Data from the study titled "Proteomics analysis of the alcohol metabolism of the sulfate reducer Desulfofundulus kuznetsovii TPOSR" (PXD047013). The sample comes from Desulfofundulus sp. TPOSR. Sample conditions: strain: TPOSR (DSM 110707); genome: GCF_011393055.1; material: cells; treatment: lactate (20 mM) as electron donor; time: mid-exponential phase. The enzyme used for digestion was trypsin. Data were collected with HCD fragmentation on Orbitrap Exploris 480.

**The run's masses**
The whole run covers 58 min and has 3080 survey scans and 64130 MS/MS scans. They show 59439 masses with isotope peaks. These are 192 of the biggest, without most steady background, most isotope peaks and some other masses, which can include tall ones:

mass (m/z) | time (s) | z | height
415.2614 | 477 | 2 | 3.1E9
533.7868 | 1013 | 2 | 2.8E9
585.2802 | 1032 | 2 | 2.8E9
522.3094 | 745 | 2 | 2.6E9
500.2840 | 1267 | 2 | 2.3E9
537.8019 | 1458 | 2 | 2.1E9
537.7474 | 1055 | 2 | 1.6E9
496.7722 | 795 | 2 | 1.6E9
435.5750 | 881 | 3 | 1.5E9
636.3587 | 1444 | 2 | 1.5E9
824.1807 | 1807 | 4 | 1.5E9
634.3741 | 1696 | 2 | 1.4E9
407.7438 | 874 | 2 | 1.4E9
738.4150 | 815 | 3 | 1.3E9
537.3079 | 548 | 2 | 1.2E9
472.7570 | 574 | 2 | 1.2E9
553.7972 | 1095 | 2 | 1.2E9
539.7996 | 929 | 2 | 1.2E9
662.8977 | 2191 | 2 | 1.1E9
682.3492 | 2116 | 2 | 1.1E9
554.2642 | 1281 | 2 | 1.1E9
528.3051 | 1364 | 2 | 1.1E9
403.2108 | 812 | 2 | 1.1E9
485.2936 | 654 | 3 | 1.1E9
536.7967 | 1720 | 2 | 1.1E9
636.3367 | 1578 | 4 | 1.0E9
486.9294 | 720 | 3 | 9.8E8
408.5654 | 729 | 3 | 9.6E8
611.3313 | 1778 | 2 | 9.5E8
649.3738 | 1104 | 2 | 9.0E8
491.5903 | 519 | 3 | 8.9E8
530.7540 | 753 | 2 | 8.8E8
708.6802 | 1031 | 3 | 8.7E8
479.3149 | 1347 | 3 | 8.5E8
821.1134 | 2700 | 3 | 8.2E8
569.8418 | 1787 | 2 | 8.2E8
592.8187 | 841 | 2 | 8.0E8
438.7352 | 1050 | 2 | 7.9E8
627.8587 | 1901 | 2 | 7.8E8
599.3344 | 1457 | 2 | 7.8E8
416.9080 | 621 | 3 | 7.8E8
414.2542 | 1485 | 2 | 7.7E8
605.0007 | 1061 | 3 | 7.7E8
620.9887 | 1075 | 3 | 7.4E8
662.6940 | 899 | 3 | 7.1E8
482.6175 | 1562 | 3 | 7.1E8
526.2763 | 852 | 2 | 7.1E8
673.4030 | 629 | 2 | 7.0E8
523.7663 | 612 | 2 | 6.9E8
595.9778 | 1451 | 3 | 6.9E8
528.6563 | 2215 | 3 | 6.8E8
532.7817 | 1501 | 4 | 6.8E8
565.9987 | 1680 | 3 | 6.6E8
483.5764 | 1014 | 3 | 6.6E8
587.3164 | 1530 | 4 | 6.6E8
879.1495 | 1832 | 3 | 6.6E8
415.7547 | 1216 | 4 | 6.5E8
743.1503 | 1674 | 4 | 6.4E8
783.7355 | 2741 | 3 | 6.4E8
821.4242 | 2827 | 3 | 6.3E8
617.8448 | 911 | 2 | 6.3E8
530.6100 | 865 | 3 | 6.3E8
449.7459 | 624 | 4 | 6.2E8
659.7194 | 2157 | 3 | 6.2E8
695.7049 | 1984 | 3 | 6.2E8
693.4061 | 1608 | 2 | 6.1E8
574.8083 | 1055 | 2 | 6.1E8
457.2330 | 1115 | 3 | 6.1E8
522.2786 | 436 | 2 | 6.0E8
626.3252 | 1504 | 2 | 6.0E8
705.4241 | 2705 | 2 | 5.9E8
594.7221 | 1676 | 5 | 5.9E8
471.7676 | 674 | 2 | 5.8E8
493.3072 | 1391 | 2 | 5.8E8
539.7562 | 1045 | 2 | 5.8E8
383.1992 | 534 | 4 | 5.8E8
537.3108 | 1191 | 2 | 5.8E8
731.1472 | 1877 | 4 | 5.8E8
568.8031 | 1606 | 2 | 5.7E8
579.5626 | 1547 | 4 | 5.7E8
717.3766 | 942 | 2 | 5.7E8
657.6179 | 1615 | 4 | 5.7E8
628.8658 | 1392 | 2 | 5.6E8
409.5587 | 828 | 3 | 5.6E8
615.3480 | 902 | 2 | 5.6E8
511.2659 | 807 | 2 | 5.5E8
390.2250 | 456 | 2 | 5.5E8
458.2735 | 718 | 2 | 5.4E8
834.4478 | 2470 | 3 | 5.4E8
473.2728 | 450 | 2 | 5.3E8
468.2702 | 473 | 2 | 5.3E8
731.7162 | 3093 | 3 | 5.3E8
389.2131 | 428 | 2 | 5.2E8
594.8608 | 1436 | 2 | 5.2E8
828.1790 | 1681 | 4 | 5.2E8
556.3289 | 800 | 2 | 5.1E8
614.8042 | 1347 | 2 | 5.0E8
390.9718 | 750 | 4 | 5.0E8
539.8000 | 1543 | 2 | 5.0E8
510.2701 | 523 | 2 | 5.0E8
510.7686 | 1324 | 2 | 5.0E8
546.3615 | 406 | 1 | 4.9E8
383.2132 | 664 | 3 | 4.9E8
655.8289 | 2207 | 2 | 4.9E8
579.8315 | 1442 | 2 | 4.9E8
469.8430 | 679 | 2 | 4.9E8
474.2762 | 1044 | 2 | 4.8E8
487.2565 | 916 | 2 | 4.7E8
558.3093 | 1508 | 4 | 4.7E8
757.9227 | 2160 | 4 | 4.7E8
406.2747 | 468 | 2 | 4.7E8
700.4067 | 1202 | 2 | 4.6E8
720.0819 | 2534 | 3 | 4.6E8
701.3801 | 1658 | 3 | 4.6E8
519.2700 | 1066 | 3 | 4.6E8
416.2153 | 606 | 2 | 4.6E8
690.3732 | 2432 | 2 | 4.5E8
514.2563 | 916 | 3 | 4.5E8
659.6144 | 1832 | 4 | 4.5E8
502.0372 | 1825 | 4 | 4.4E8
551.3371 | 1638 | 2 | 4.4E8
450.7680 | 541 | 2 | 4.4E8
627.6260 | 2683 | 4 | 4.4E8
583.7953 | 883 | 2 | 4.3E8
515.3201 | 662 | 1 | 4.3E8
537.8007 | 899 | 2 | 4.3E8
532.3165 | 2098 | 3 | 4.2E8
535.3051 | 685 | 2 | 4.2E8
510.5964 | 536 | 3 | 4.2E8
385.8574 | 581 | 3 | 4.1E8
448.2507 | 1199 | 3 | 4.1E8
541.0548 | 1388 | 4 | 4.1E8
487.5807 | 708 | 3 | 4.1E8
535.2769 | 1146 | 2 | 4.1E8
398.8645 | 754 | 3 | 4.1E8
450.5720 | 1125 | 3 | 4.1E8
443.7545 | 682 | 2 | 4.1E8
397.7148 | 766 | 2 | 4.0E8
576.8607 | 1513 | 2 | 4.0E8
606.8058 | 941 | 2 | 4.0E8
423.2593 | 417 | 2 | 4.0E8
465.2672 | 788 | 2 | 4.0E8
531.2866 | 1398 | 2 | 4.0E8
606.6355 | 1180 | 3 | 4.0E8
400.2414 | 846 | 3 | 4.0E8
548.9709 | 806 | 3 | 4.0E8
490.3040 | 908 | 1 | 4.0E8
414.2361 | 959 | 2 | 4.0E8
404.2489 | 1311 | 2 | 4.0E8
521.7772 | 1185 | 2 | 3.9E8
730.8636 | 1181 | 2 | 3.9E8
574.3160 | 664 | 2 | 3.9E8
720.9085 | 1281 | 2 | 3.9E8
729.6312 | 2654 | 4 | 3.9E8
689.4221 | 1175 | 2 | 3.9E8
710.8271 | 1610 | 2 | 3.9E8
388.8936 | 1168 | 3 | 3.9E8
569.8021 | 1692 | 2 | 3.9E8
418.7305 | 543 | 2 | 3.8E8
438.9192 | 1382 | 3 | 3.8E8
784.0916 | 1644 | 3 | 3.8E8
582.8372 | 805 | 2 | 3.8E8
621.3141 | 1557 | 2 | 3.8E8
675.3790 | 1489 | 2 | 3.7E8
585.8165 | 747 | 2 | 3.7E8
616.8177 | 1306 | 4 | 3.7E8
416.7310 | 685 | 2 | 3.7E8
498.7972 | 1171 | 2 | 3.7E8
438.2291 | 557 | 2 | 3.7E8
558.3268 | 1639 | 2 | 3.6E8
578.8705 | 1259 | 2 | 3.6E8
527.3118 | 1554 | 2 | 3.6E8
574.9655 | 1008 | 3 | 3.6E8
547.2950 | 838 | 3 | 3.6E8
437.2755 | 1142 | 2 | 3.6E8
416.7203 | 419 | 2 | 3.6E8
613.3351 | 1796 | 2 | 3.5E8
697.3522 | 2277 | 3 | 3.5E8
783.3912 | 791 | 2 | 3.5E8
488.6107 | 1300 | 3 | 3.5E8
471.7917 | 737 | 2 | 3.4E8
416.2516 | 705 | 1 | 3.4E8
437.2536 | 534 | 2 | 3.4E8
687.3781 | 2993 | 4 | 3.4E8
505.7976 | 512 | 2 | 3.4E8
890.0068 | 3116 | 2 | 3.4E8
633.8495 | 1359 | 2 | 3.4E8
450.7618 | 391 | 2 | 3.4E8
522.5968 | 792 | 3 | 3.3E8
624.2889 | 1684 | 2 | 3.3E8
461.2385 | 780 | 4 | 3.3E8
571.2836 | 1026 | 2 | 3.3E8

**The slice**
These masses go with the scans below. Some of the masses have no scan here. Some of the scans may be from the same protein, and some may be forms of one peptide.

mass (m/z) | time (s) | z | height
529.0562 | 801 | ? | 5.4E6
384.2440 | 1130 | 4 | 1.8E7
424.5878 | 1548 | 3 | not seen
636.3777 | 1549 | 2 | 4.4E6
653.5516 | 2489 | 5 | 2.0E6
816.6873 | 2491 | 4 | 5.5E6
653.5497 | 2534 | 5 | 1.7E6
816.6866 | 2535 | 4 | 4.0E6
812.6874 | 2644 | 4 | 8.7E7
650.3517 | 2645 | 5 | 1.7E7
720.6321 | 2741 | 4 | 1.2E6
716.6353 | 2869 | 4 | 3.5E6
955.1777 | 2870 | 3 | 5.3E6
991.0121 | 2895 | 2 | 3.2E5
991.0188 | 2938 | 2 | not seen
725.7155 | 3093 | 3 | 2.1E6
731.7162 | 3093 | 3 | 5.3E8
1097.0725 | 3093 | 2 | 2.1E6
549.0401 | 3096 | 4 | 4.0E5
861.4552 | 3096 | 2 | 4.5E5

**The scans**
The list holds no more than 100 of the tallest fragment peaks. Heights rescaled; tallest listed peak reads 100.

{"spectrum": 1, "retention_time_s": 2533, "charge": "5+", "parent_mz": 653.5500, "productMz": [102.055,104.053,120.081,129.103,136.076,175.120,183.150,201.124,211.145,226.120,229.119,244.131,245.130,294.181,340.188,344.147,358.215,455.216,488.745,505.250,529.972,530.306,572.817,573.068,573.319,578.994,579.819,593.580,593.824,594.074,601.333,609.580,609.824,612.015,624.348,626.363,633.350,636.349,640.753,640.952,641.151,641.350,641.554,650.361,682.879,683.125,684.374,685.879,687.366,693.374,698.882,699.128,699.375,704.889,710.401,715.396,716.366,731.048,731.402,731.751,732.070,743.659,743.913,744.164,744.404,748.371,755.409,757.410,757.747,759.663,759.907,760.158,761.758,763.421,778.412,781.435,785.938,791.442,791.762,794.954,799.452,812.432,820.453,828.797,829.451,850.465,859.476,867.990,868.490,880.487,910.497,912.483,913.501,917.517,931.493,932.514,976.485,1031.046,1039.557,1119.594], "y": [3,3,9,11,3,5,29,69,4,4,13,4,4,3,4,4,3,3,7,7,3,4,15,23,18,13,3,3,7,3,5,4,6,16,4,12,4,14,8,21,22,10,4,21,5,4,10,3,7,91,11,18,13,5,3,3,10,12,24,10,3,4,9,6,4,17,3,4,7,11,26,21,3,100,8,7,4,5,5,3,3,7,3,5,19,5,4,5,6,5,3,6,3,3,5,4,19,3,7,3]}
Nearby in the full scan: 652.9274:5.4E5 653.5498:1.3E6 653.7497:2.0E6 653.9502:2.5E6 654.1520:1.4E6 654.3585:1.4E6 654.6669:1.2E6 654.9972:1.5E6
Fragment assignments:
Imm-E	102.055
Imm-M	104.053
Imm-F	120.081
y1	175.120
int PI-28	183.150
a2	201.124
int PI	211.145
b2	229.119
int DK	244.131
int PF	245.130
int PIE	340.188
b3	344.147
int PFL	358.215
b4-17	455.216
b8^2	488.745
int PFLM[+15.9949]	505.250
y15^3	529.972
y15^3+i	530.306
y16^3	578.994
y17^3	612.015
precursor-64^5	640.753
precursor-64^5+i	640.952
precursor-64^5+2i	641.151
precursor-64^5+3i	641.350
y18^3	650.361
y13-17^2	685.879
y19^3	693.374
b6	716.366
b19^3	731.048
y21^3	763.421
y15-17^2	785.938
y7-17	799.452
y22^3	812.432
b7	829.451
y16-17^2	859.476
y16^2	867.990
y16^2+i	868.490
b8-64	912.483
y17^2	917.517
y25^3	931.493
b8	976.485
y19-17^2	1031.046
y19^2	1039.557
Likeliest peptide: DIDKPFLM[+15.9949]PIEDVFSITGRGTVVTGRVER
Certainty: good, 90%

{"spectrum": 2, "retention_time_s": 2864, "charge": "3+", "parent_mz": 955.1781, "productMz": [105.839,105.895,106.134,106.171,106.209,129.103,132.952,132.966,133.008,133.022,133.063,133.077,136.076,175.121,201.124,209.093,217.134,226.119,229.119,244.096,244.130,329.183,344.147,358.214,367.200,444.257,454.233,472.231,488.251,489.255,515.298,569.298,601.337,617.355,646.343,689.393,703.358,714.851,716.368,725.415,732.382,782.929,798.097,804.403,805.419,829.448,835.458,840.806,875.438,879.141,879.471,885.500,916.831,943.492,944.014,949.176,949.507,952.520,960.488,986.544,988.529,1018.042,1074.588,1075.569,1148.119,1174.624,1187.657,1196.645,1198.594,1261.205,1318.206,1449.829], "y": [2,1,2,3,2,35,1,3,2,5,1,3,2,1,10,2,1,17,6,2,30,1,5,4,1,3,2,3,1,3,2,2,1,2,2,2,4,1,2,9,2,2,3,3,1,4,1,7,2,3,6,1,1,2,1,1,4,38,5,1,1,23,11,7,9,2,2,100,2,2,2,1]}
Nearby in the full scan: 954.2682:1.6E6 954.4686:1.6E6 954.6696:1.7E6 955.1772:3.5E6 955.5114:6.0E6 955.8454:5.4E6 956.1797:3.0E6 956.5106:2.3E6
Relative to scan 1, this peptide measures about 400.20 Da lighter. Recurring here: that scan's b2, b3, b6, b7 and y1.
Fragment assignments:
y1	175.121
a2	201.124
b2	229.119
int DK	244.130
b3	344.147
int PFL	358.214
b4-18	454.233
b8-17^2	472.231
int DKPF	488.251
int PFLM	489.255
b5	569.298
y7	689.393
b6	716.368
y14^2	725.415
y15^2	782.929
b7	829.448
y24^3	879.141
y24^3+i	879.471
y9-17	885.500
y25^3	916.831
y18-17^2	944.014
precursor-18^3	949.176
precursor-17^3	949.507
y18^2	952.520
b8	960.488
y10-17	986.544
y19^2	1018.042
y20^2	1074.588
y21^2	1148.119
y22^2	1196.645
y24^2	1318.206
y14	1449.829
Likeliest peptide: DIDKPFLMPIEDVFSITGRGTVVTGR
Certainty: good, 90%

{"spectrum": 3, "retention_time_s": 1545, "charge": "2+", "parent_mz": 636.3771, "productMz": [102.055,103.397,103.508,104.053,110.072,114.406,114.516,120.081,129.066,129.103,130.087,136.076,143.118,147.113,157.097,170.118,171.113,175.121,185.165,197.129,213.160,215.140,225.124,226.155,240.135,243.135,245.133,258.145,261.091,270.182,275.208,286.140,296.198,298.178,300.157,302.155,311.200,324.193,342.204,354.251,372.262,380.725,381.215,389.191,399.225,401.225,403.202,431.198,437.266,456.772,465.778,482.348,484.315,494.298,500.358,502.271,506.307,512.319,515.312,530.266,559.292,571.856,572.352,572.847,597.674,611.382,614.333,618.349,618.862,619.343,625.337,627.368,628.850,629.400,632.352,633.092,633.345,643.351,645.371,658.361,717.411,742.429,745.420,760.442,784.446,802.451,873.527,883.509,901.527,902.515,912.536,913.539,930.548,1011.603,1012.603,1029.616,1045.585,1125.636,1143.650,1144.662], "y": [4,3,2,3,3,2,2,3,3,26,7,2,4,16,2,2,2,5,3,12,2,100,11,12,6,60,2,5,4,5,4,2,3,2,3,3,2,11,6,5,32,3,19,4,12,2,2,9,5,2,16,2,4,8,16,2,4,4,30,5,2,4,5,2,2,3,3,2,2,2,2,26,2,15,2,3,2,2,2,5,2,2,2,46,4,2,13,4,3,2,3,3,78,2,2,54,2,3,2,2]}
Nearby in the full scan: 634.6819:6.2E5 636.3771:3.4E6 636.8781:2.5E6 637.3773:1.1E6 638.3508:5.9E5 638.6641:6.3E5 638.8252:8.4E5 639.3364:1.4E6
Fragment assignments:
a1	102.055
Imm-M	104.053
y1-18	129.103
y1-17	130.087
int GL-28	143.118
y1	147.113
int VG	157.097
int GL	171.113
int IV-28	185.165
int IV	213.160
a2	215.140
b2-18	225.124
int KP	226.155
int EK-18	240.135
b2	243.135
int LM	245.133
int EK	258.145
int ME	261.091
int IVG	270.182
y2	275.208
int GLM	302.155
b3-18	324.193
b3	342.204
y3-18	354.251
y3	372.262
y6^2	380.725
b4-18	381.215
b4	399.225
int VGLM	401.225
int GLME	431.198
y7^2	437.266
y8-18^2	456.772
y8^2	465.778
y4-18	482.348
b5-18	494.298
y4	500.358
int LMEK	502.271
y9-18^2	506.307
y9^2	515.312
y10^2	571.856
b6-18	625.337
precursor-18^2	627.368
y5	629.400
b6	643.351
y6-18	742.429
y6	760.442
y7	873.527
y8-18	912.536
y8-18+i	913.539
y8	930.548
y9-18	1011.603
y9-18+i	1012.603
y9	1029.616
b10	1125.636
Likeliest peptide: EIVGLMEKPKK
Certainty: firm, 99%

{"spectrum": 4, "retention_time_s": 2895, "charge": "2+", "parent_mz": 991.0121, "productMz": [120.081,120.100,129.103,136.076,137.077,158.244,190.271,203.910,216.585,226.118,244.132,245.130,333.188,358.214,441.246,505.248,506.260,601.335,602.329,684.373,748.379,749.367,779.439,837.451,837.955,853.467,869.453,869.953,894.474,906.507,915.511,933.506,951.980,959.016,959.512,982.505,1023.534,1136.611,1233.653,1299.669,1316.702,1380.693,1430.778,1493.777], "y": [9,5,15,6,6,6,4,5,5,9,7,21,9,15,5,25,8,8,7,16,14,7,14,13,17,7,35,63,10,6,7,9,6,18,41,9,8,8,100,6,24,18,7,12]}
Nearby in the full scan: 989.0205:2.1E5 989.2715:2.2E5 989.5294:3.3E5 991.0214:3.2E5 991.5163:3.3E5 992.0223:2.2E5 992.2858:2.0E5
Fragment assignments:
Imm-F	120.081
b2-18	226.118
b2	244.132
int PF	245.130
y3	333.188
int PFL	358.214
int PFLM[+15.9949]	505.248
b5	601.335
b6-64	684.373
b6	748.379
y7	779.439
y15-64^2	837.451
y15-64^2+i	837.955
y15^2	869.453
y15^2+i	869.953
y8	894.474
y16^2	933.506
precursor-64^2	959.016
precursor-64^2+i	959.512
precursor-17^2	982.505
y9	1023.534
y10	1136.611
y11	1233.653
y12-64	1316.702
y12	1380.693
y13	1493.777
Likeliest peptide: DKPFLM[+15.9949]PIEDVFSITGR
Certainty: firm, 99%

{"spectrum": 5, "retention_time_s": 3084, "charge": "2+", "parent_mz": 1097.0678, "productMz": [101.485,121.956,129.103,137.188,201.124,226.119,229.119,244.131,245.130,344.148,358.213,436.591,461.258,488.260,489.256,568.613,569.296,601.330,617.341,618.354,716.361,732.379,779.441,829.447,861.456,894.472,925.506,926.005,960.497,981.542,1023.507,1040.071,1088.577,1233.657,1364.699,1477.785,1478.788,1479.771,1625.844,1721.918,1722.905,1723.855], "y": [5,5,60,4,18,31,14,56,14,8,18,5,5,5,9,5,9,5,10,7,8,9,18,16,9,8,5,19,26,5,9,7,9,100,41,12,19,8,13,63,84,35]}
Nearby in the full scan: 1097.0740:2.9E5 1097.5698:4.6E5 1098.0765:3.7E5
Compared with scan 2, the neutral mass is about 670.39 Da lighter. Shared peaks include scan 2's b2, b3, b5, b6, b7 and b8. Shifted by that mass, divided by the ion's charge: that scan's y14 to 779.441 (y7 here), y22^2 to 861.456 (y15^2 here).
Fragment assignments:
a2	201.124
b2	229.119
int DK	244.131
int PF	245.130
b3	344.148
int PFL	358.213
int PFLM	489.256
b5	569.296
b6	716.361
y7	779.441
b7	829.447
y15^2	861.456
y8	894.472
y16^2	925.506
b8	960.497
y9	1023.507
y11	1233.657
y12	1364.699
y13	1477.785
y13+i	1478.788
y15	1721.918
Likeliest peptide: DIDKPFLMPIEDVFSITGR
Certainty: firm, 99%

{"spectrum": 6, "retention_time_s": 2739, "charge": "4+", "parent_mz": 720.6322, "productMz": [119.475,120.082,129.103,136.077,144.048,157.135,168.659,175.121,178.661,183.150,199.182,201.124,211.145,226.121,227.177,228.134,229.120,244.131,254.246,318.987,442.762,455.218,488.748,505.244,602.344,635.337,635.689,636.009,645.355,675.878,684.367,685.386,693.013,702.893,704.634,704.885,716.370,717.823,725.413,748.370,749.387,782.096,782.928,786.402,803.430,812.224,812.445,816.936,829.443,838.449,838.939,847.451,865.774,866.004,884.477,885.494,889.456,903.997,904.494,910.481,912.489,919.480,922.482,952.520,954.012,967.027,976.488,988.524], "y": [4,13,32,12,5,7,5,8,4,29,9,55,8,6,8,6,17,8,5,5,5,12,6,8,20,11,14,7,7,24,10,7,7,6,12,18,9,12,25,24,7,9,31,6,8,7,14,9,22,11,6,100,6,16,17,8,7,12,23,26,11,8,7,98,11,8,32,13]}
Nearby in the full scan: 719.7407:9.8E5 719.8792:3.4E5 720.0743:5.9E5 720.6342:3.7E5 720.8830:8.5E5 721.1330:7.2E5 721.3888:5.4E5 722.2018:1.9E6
Compared with scan 2, the neutral mass is about 15.99 Da heavier. Shared peaks include scan 2's b2, b6, b7, y1, y14^2, y15^2 and y18^2. Moved by the same mass, divided by the ion's charge: that scan's b8 to 976.488, y24^3 to 884.477.
Fragment assignments:
Imm-F	120.082
y1	175.121
int PI-28	183.150
a2	201.124
int PI	211.145
b2	229.120
int DK	244.131
y9-18^2	442.762
b4-17	455.218
b8^2	488.748
y12^2	602.344
y18^3	635.337
y13^2	675.878
y19^3	684.367
precursor-64^4	704.634
precursor-64^4+i	704.885
b6	716.370
y14^2	725.413
y15^2	782.928
y22^3	803.430
b7	829.443
y16-18^2	838.449
y16-17^2	838.939
y16^2	847.451
y24^3	884.477
y9-17	885.494
y17^2	903.997
y17^2+i	904.494
b8-64	912.489
y18^2	952.520
b8	976.488
Likeliest peptide: DIDKPFLM[+15.9949]PIEDVFSITGRGTVVTGR
Certainty: good, 90%

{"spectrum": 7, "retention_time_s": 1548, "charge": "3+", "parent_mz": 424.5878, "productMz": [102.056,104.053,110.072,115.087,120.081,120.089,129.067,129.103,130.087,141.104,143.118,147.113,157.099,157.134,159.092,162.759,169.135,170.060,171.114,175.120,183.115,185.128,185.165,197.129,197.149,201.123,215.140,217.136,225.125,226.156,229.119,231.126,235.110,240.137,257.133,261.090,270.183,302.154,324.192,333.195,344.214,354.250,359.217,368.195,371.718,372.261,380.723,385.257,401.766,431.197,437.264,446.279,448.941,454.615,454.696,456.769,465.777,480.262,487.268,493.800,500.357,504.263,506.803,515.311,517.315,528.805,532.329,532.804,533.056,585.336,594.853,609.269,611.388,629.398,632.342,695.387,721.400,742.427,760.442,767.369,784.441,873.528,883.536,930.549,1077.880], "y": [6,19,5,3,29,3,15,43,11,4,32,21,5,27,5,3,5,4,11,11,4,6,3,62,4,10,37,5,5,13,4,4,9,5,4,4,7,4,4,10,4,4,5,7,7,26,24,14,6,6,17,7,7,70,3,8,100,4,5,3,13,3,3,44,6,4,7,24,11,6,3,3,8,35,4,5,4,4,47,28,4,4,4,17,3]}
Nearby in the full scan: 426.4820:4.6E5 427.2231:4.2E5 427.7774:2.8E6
The same neutral mass as scan 3, in a different charge state and at about the same time. Recurring here: that scan's y5, y6, y6^2, y7, y7^2, y8, y8^2 and y9^2.
Fragment assignments:
a1	102.056
Imm-M	104.053
y1-18	129.103
y1-17	130.087
int GL-28	143.118
y1	147.113
int VG	157.099
int GL	171.114
a2	215.140
b2-18	225.125
int KP	226.156
int ME	261.090
int IVG	270.183
int GLM	302.154
b3-18	324.192
y3-18	354.250
y6-18^2	371.718
y3	372.261
y6^2	380.723
int GLME	431.197
y7^2	437.264
y8-18^2	456.769
y8^2	465.777
y4	500.357
y9-17^2	506.803
y9^2	515.311
y5-18	611.388
y5	629.398
y6-18	742.427
y6	760.442
y7	873.528
y8	930.549
Likeliest peptide: EIVGLMEKPKK
Certainty: firm, 99%

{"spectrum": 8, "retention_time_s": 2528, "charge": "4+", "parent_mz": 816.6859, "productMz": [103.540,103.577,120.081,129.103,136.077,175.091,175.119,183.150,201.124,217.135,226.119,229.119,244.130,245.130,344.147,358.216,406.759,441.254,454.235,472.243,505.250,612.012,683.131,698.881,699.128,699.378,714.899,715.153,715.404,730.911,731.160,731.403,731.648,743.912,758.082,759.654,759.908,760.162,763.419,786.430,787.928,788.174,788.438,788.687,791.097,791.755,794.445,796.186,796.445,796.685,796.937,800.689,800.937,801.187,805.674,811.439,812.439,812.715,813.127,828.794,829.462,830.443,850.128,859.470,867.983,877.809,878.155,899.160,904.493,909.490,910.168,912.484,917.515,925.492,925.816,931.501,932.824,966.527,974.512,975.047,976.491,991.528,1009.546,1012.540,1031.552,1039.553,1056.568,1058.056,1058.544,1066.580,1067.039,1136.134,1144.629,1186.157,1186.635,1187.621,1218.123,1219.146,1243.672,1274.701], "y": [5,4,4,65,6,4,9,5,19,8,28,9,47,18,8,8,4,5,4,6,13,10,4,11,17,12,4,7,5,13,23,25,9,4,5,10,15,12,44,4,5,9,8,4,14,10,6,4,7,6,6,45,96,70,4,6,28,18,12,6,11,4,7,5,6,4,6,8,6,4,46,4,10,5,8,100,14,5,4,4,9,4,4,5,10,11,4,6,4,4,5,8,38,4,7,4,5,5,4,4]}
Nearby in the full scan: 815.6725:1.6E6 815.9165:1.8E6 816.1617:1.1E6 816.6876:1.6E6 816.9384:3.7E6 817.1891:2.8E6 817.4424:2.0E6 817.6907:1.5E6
The same neutral mass as scan 1, in a different charge state and at about the same time. Recurring here: that scan's y1, y16^2, y17^2, y17^3, y19^2, y21^3, y22^3 and y25^3.
Fragment assignments:
Imm-F	120.081
y1	175.119
a2	201.124
b2	229.119
b3	344.147
int PFL	358.216
b4-18	454.235
b4	472.243
int PFLM[+15.9949]	505.250
y17^3	612.012
y6-18	699.378
y27^4	759.654
y27^4+i	759.908
y27^4+2i	760.162
y21^3	763.419
y28^4	787.928
y28^4+i	788.174
y15^2	794.445
precursor-64^4	800.689
precursor-64^4+i	800.937
precursor-64^4+2i	801.187
b7-18	811.439
y22^3	812.439
y23^3	850.128
y16-17^2	859.470
y16^2	867.983
y24^3	899.160
b8-64	912.484
y17^2	917.515
y25^3	931.501
y18-17^2	966.527
y18^2	975.047
b8	976.491
b9-64	1009.546
y27^3	1012.540
y19^2	1039.553
y10-17	1056.568
y21^2	1144.629
b10	1186.635
y22^2	1218.123
y23^2	1274.701
Likeliest peptide: DIDKPFLM[+15.9949]PIEDVFSITGRGTVVTGRVER
Certainty: good, 90%

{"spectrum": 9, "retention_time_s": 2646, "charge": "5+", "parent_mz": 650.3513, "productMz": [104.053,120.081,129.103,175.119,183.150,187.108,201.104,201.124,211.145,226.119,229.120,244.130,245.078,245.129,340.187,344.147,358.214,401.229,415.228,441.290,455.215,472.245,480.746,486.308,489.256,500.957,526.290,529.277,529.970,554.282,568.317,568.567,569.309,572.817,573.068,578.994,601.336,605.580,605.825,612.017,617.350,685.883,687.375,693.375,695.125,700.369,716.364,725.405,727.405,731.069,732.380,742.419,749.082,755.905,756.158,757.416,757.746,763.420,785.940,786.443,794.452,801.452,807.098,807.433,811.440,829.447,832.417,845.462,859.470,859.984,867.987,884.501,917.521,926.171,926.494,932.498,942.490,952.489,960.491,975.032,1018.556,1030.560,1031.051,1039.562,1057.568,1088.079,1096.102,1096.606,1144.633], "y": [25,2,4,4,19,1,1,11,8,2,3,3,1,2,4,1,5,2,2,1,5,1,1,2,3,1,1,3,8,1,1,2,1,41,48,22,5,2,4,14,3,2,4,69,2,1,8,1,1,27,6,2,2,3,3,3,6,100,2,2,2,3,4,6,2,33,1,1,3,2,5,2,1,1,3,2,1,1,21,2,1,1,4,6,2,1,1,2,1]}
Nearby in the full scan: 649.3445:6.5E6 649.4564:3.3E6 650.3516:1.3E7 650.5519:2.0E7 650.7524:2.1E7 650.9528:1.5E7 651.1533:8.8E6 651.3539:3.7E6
Against scan 1, the neutral mass is about 15.99 Da lighter. Shared peaks include that scan's y15^3, y16^2, y16^3, y17^2, y17^3, y19^2, y19^3 and y21^3. Moved by the same mass, divided by the ion's charge: scan 1's b8 to 960.491, b8^2 to 480.746, y22^3 to 807.098, y25^3 to 926.171.
Fragment assignments:
Imm-M	104.053
Imm-F	120.081
y1	175.119
int PI-28	183.150
a2	201.124
int PI	211.145
b2	229.120
int DK	244.130
int ED	245.078
int PF	245.129
int PIE	340.187
b3	344.147
int PFL	358.214
b7^2	415.228
b4-17	455.215
b4	472.245
b8^2	480.746
int KPFL	486.308
int PFLM	489.256
y14^3	500.957
b9^2	529.277
y15^3	529.970
int PIEDV	554.282
y16^3	578.994
y17^3	612.017
y13-17^2	685.883
y19^3	693.375
y6-17	700.369
b6	716.364
y20^3	731.069
y14-17^2	742.419
y21^3	763.420
y15-17^2	785.940
y15-17^2+i	786.443
y15^2	794.452
a7	801.452
y22^3	807.098
y22^3+i	807.433
b7-18	811.440
b7	829.447
y16-17^2	859.470
y16^2	867.987
y17^2	917.521
y25^3	926.171
a8	932.498
b8-18	942.490
b8	960.491
y18^2	975.032
y19-18^2	1030.560
y19-17^2	1031.051
y19^2	1039.562
b19^2	1088.079
y20^2	1096.102
y20^2+i	1096.606
y21^2	1144.633
Likeliest peptide: DIDKPFLMPIEDVFSITGRGTVVTGRVER
Certainty: firm, 99%

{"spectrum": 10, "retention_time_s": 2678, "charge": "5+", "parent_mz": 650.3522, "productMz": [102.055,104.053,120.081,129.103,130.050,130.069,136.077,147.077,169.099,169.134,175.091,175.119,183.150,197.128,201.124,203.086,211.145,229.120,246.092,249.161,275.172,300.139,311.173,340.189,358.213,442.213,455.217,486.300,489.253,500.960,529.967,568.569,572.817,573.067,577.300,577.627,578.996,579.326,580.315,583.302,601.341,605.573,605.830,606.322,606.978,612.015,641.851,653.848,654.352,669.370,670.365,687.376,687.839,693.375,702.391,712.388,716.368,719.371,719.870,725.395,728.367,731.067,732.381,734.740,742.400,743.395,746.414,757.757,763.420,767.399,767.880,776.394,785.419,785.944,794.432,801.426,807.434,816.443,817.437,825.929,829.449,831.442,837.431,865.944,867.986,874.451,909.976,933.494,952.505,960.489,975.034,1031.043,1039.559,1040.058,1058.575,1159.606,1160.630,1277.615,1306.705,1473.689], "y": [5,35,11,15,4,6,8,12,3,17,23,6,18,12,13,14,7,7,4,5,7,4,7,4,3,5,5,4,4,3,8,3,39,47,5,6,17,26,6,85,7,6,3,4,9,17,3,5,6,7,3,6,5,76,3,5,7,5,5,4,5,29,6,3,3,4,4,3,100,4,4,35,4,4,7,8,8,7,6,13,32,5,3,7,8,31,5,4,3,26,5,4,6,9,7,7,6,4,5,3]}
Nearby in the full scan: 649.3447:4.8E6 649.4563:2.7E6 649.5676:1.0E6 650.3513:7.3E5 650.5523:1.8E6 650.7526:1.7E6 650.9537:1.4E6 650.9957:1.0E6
Same precursor as scan 9. Recurring here: scan 9's y16^2, y16^3, y17^3, y18^2, y19^2, y19^3, y20^3 and y21^3.
Fragment assignments:
Imm-E	102.055
Imm-M	104.053
Imm-F	120.081
y1	175.119
int PI-28	183.150
a2	201.124
int PI	211.145
b2	229.120
int PIE	340.189
int PFL	358.213
b4-17	455.217
int PFLM	489.253
y14^3	500.960
y15^3	529.967
b10-17^2	577.300
y16^3	578.996
y16^3+i	579.326
y17^3	612.015
y19^3	693.375
b6	716.368
y20^3	731.067
y21^3	763.420
y15-17^2	785.944
b7	829.449
y16^2	867.986
b15^2	874.451
b8	960.489
y18^2	975.034
y19-17^2	1031.043
y19^2	1039.559
y19^2+i	1040.058
Likeliest peptide: DIDKPFLMPIEDVFSITGRGTVVTGRVER
Certainty: good, 90%

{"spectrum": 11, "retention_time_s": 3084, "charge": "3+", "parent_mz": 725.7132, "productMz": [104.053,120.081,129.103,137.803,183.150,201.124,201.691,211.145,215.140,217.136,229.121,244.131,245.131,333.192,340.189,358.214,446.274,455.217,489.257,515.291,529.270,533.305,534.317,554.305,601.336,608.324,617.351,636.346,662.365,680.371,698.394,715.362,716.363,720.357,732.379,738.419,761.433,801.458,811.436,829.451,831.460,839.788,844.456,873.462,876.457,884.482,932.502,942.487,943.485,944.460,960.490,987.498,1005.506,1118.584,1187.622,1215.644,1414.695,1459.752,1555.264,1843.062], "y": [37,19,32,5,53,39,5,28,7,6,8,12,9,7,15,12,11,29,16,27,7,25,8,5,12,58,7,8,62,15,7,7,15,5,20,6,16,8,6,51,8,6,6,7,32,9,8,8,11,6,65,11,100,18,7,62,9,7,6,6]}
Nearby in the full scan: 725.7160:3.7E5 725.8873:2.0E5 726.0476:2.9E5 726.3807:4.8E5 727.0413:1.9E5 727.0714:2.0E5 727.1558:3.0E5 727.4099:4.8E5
Fragment assignments: none made
Likeliest peptide: unknown

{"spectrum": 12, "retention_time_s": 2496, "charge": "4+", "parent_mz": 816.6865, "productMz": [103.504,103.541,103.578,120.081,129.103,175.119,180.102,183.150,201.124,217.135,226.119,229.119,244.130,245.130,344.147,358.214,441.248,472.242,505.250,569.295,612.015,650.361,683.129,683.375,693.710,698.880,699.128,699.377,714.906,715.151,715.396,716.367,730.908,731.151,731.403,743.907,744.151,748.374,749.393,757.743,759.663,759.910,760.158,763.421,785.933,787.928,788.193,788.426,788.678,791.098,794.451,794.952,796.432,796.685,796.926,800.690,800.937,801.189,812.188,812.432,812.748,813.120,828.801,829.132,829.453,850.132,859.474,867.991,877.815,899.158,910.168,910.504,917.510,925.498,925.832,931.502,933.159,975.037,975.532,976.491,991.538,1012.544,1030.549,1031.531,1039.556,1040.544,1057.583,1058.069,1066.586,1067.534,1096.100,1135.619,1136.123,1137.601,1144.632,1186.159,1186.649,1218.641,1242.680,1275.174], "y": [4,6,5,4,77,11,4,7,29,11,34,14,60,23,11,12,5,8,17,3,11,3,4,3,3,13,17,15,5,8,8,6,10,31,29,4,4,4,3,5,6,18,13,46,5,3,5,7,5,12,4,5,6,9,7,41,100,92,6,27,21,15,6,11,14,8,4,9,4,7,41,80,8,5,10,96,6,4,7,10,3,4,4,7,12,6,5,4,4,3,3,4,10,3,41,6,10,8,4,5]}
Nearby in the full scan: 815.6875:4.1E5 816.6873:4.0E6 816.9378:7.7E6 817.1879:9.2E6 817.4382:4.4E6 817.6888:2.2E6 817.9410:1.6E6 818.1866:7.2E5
The same precursor as scan 8. Shared peaks include scan 8's y21^3, y22^3, y23^3, y24^3, y25^3, y27^3, y27^4 and y28^4.
Fragment assignments:
Imm-F	120.081
y1	175.119
a2	201.124
b2	229.119
b3	344.147
int PFL	358.214
b4	472.242
int PFLM[+15.9949]	505.250
b5	569.295
y17^3	612.015
y18^3	650.361
b6	716.367
y27^4	759.663
y27^4+i	759.910
y27^4+2i	760.158
y21^3	763.421
y15-17^2	785.933
y28^4	787.928
y15^2	794.451
y15^2+i	794.952
precursor-64^4	800.690
precursor-64^4+i	800.937
precursor-64^4+2i	801.189
precursor-18^4	812.188
y22^3	812.432
b7	829.453
y23^3	850.132
y16-17^2	859.474
y16^2	867.991
y24^3	899.158
y17^2	917.510
y25^3	931.502
y18^2	975.037
y18^2+i	975.532
b8	976.491
y27^3	1012.544
b28^3	1030.549
y19^2	1039.556
y20^2	1096.100
y21-18^2	1135.619
y21-17^2	1136.123
y21^2	1144.632
Likeliest peptide: DIDKPFLM[+15.9949]PIEDVFSITGRGTVVTGRVER
Certainty: firm, 99%

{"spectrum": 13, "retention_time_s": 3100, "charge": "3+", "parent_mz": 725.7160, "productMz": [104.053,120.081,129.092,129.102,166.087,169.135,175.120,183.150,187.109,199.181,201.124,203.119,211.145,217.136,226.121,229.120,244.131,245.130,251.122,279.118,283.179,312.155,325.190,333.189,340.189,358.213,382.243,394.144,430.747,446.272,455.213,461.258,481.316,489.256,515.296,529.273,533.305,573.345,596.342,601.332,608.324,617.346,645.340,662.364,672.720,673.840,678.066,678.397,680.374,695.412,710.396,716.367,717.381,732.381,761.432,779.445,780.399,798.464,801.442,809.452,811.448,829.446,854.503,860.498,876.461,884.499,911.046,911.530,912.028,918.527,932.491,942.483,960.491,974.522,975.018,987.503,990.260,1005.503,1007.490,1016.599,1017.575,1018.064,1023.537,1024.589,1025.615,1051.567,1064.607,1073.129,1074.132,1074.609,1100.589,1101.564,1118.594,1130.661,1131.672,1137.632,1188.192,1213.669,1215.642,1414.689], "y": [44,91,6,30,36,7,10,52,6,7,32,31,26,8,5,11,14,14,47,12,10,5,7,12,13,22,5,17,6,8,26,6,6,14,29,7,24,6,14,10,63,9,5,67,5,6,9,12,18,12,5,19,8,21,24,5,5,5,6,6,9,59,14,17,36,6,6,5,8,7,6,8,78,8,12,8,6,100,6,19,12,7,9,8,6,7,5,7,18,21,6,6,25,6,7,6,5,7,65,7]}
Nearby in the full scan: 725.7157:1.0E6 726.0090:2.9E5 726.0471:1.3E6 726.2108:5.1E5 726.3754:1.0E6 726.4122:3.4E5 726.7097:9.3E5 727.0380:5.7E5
Fragment assignments: none made
Likeliest peptide: unidentified

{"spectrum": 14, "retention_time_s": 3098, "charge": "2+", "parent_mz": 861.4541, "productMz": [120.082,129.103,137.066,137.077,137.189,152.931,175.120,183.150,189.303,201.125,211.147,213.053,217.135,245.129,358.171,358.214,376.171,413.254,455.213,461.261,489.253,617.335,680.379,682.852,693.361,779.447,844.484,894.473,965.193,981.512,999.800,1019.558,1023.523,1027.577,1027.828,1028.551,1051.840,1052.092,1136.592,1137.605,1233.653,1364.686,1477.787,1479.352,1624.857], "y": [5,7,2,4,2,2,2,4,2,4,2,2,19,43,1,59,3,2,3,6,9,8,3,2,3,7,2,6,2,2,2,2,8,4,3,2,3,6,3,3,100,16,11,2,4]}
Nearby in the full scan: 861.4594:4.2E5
Relative to scan 5, this peptide measures about 471.23 Da lighter. The peaks in common include scan 5's y7, y8, y9, y11, y12 and y13. Shifted by that mass: scan 5's b6 to 245.129 (b2 here), b7 to 358.214 (b3 here).
Fragment assignments:
Imm-F	120.082
y1	175.120
int PI-28	183.150
int SI	201.125
int PI	211.147
a2	217.135
b2	245.129
b3	358.214
int PIED	455.213
a4	461.261
b4	489.253
y11^2	617.335
y6	680.379
y12^2	682.852
y7	779.447
y8	894.473
y9	1023.523
y10	1136.592
y10+i	1137.605
y11	1233.653
y12	1364.686
y13	1477.787
y14	1624.857
Likeliest peptide: PFLMPIEDVFSITGR
Certainty: firm, 99%

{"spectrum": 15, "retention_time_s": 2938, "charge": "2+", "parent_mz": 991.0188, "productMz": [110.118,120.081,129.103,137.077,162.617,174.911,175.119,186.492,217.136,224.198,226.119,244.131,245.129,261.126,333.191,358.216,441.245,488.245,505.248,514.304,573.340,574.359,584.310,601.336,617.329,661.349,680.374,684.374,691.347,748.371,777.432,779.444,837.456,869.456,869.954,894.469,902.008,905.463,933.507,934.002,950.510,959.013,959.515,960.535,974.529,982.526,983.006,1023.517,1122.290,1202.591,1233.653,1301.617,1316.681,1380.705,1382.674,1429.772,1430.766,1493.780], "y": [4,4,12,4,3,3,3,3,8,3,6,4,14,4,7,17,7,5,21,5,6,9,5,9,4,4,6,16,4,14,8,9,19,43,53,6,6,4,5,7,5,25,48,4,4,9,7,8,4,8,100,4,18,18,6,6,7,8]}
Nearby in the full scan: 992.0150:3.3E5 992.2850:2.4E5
The same precursor as scan 4. The peaks in common include scan 4's y7, y8, y9, y11, y12, y13, y15^2 and y16^2.
Fragment assignments:
Imm-F	120.081
y1	175.119
int PF-28	217.136
b2-18	226.119
b2	244.131
int PF	245.129
int LM[+15.9949]	261.126
y3	333.191
int PFL	358.216
b4	488.245
int PFLM[+15.9949]	505.248
a5	573.340
b5-17	584.310
b5	601.336
y11^2	617.329
y6	680.374
b6-64	684.374
b6	748.371
y7	779.444
y15-64^2	837.456
y15^2	869.456
y15^2+i	869.954
y8	894.469
y16^2	933.507
y16^2+i	934.002
precursor-64^2	959.013
precursor-64^2+i	959.515
y9	1023.517
b10	1202.591
y11	1233.653
y12	1380.705
y13-64	1429.772
y13-64+i	1430.766
y13	1493.780
Likeliest peptide: DKPFLM[+15.9949]PIEDVFSITGR
Certainty: firm, 99%

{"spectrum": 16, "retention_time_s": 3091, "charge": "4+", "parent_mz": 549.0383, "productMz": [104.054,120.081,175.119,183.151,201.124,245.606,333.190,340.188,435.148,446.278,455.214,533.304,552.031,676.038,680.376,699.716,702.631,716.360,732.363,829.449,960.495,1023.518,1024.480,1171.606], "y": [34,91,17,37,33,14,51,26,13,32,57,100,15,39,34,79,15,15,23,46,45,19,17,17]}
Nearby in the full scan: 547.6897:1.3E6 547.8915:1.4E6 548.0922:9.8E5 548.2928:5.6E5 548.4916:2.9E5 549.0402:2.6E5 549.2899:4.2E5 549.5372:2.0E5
Same neutral mass as scan 5, at another charge and at about the same time. Recurring here: that scan's b6, b7, b8 and y9.
Fragment assignments:
Imm-M	104.054
Imm-F	120.081
y1	175.119
a2	201.124
y3	333.190
int PIE	340.188
y4	446.278
b4-17	455.214
y5	533.304
y6	680.376
b6	716.360
b7	829.449
b8	960.495
y9	1023.518
Likeliest peptide: DIDKPFLMPIEDVFSITGR
Certainty: firm, 99%

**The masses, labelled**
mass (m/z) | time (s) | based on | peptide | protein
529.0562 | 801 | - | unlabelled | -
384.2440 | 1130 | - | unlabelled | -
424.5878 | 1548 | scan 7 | EIVGLMEKPKK | tuf
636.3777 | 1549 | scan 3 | EIVGLMEKPKK | tuf
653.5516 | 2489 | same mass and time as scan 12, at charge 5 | DIDKPFLM[+15.9949]PIEDVFSITGRGTVVTGRVER | tuf
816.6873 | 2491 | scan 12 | DIDKPFLM[+15.9949]PIEDVFSITGRGTVVTGRVER | tuf
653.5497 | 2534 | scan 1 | DIDKPFLM[+15.9949]PIEDVFSITGRGTVVTGRVER | tuf
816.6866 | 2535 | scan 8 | DIDKPFLM[+15.9949]PIEDVFSITGRGTVVTGRVER | tuf
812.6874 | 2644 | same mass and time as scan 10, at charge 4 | DIDKPFLMPIEDVFSITGRGTVVTGRVER | tuf
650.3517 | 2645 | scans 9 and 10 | DIDKPFLMPIEDVFSITGRGTVVTGRVER | tuf
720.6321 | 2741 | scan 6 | DIDKPFLM[+15.9949]PIEDVFSITGRGTVVTGR | tuf
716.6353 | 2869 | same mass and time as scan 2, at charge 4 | DIDKPFLMPIEDVFSITGRGTVVTGR | tuf
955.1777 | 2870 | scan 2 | DIDKPFLMPIEDVFSITGRGTVVTGR | tuf
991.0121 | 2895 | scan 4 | DKPFLM[+15.9949]PIEDVFSITGR | tuf
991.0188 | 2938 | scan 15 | DKPFLM[+15.9949]PIEDVFSITGR | tuf
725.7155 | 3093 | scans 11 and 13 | unlabelled | -
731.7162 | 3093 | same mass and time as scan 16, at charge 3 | DIDKPFLMPIEDVFSITGR | tuf
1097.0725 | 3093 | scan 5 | DIDKPFLMPIEDVFSITGR | tuf
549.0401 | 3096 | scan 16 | DIDKPFLMPIEDVFSITGR | tuf
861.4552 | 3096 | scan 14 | PFLMPIEDVFSITGR | tuf

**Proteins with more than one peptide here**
- Scans 1, 2, 3, 4, 5, 6, 7, 8, 9, 10, 12, 14, 15 and 16: 6 peptides of Elongation factor Tu (tuf, A0A1M6M036, Desulfofundulus thermosubterraneus). These scans cover residues 211-239 and 249-259 of its 400 residues.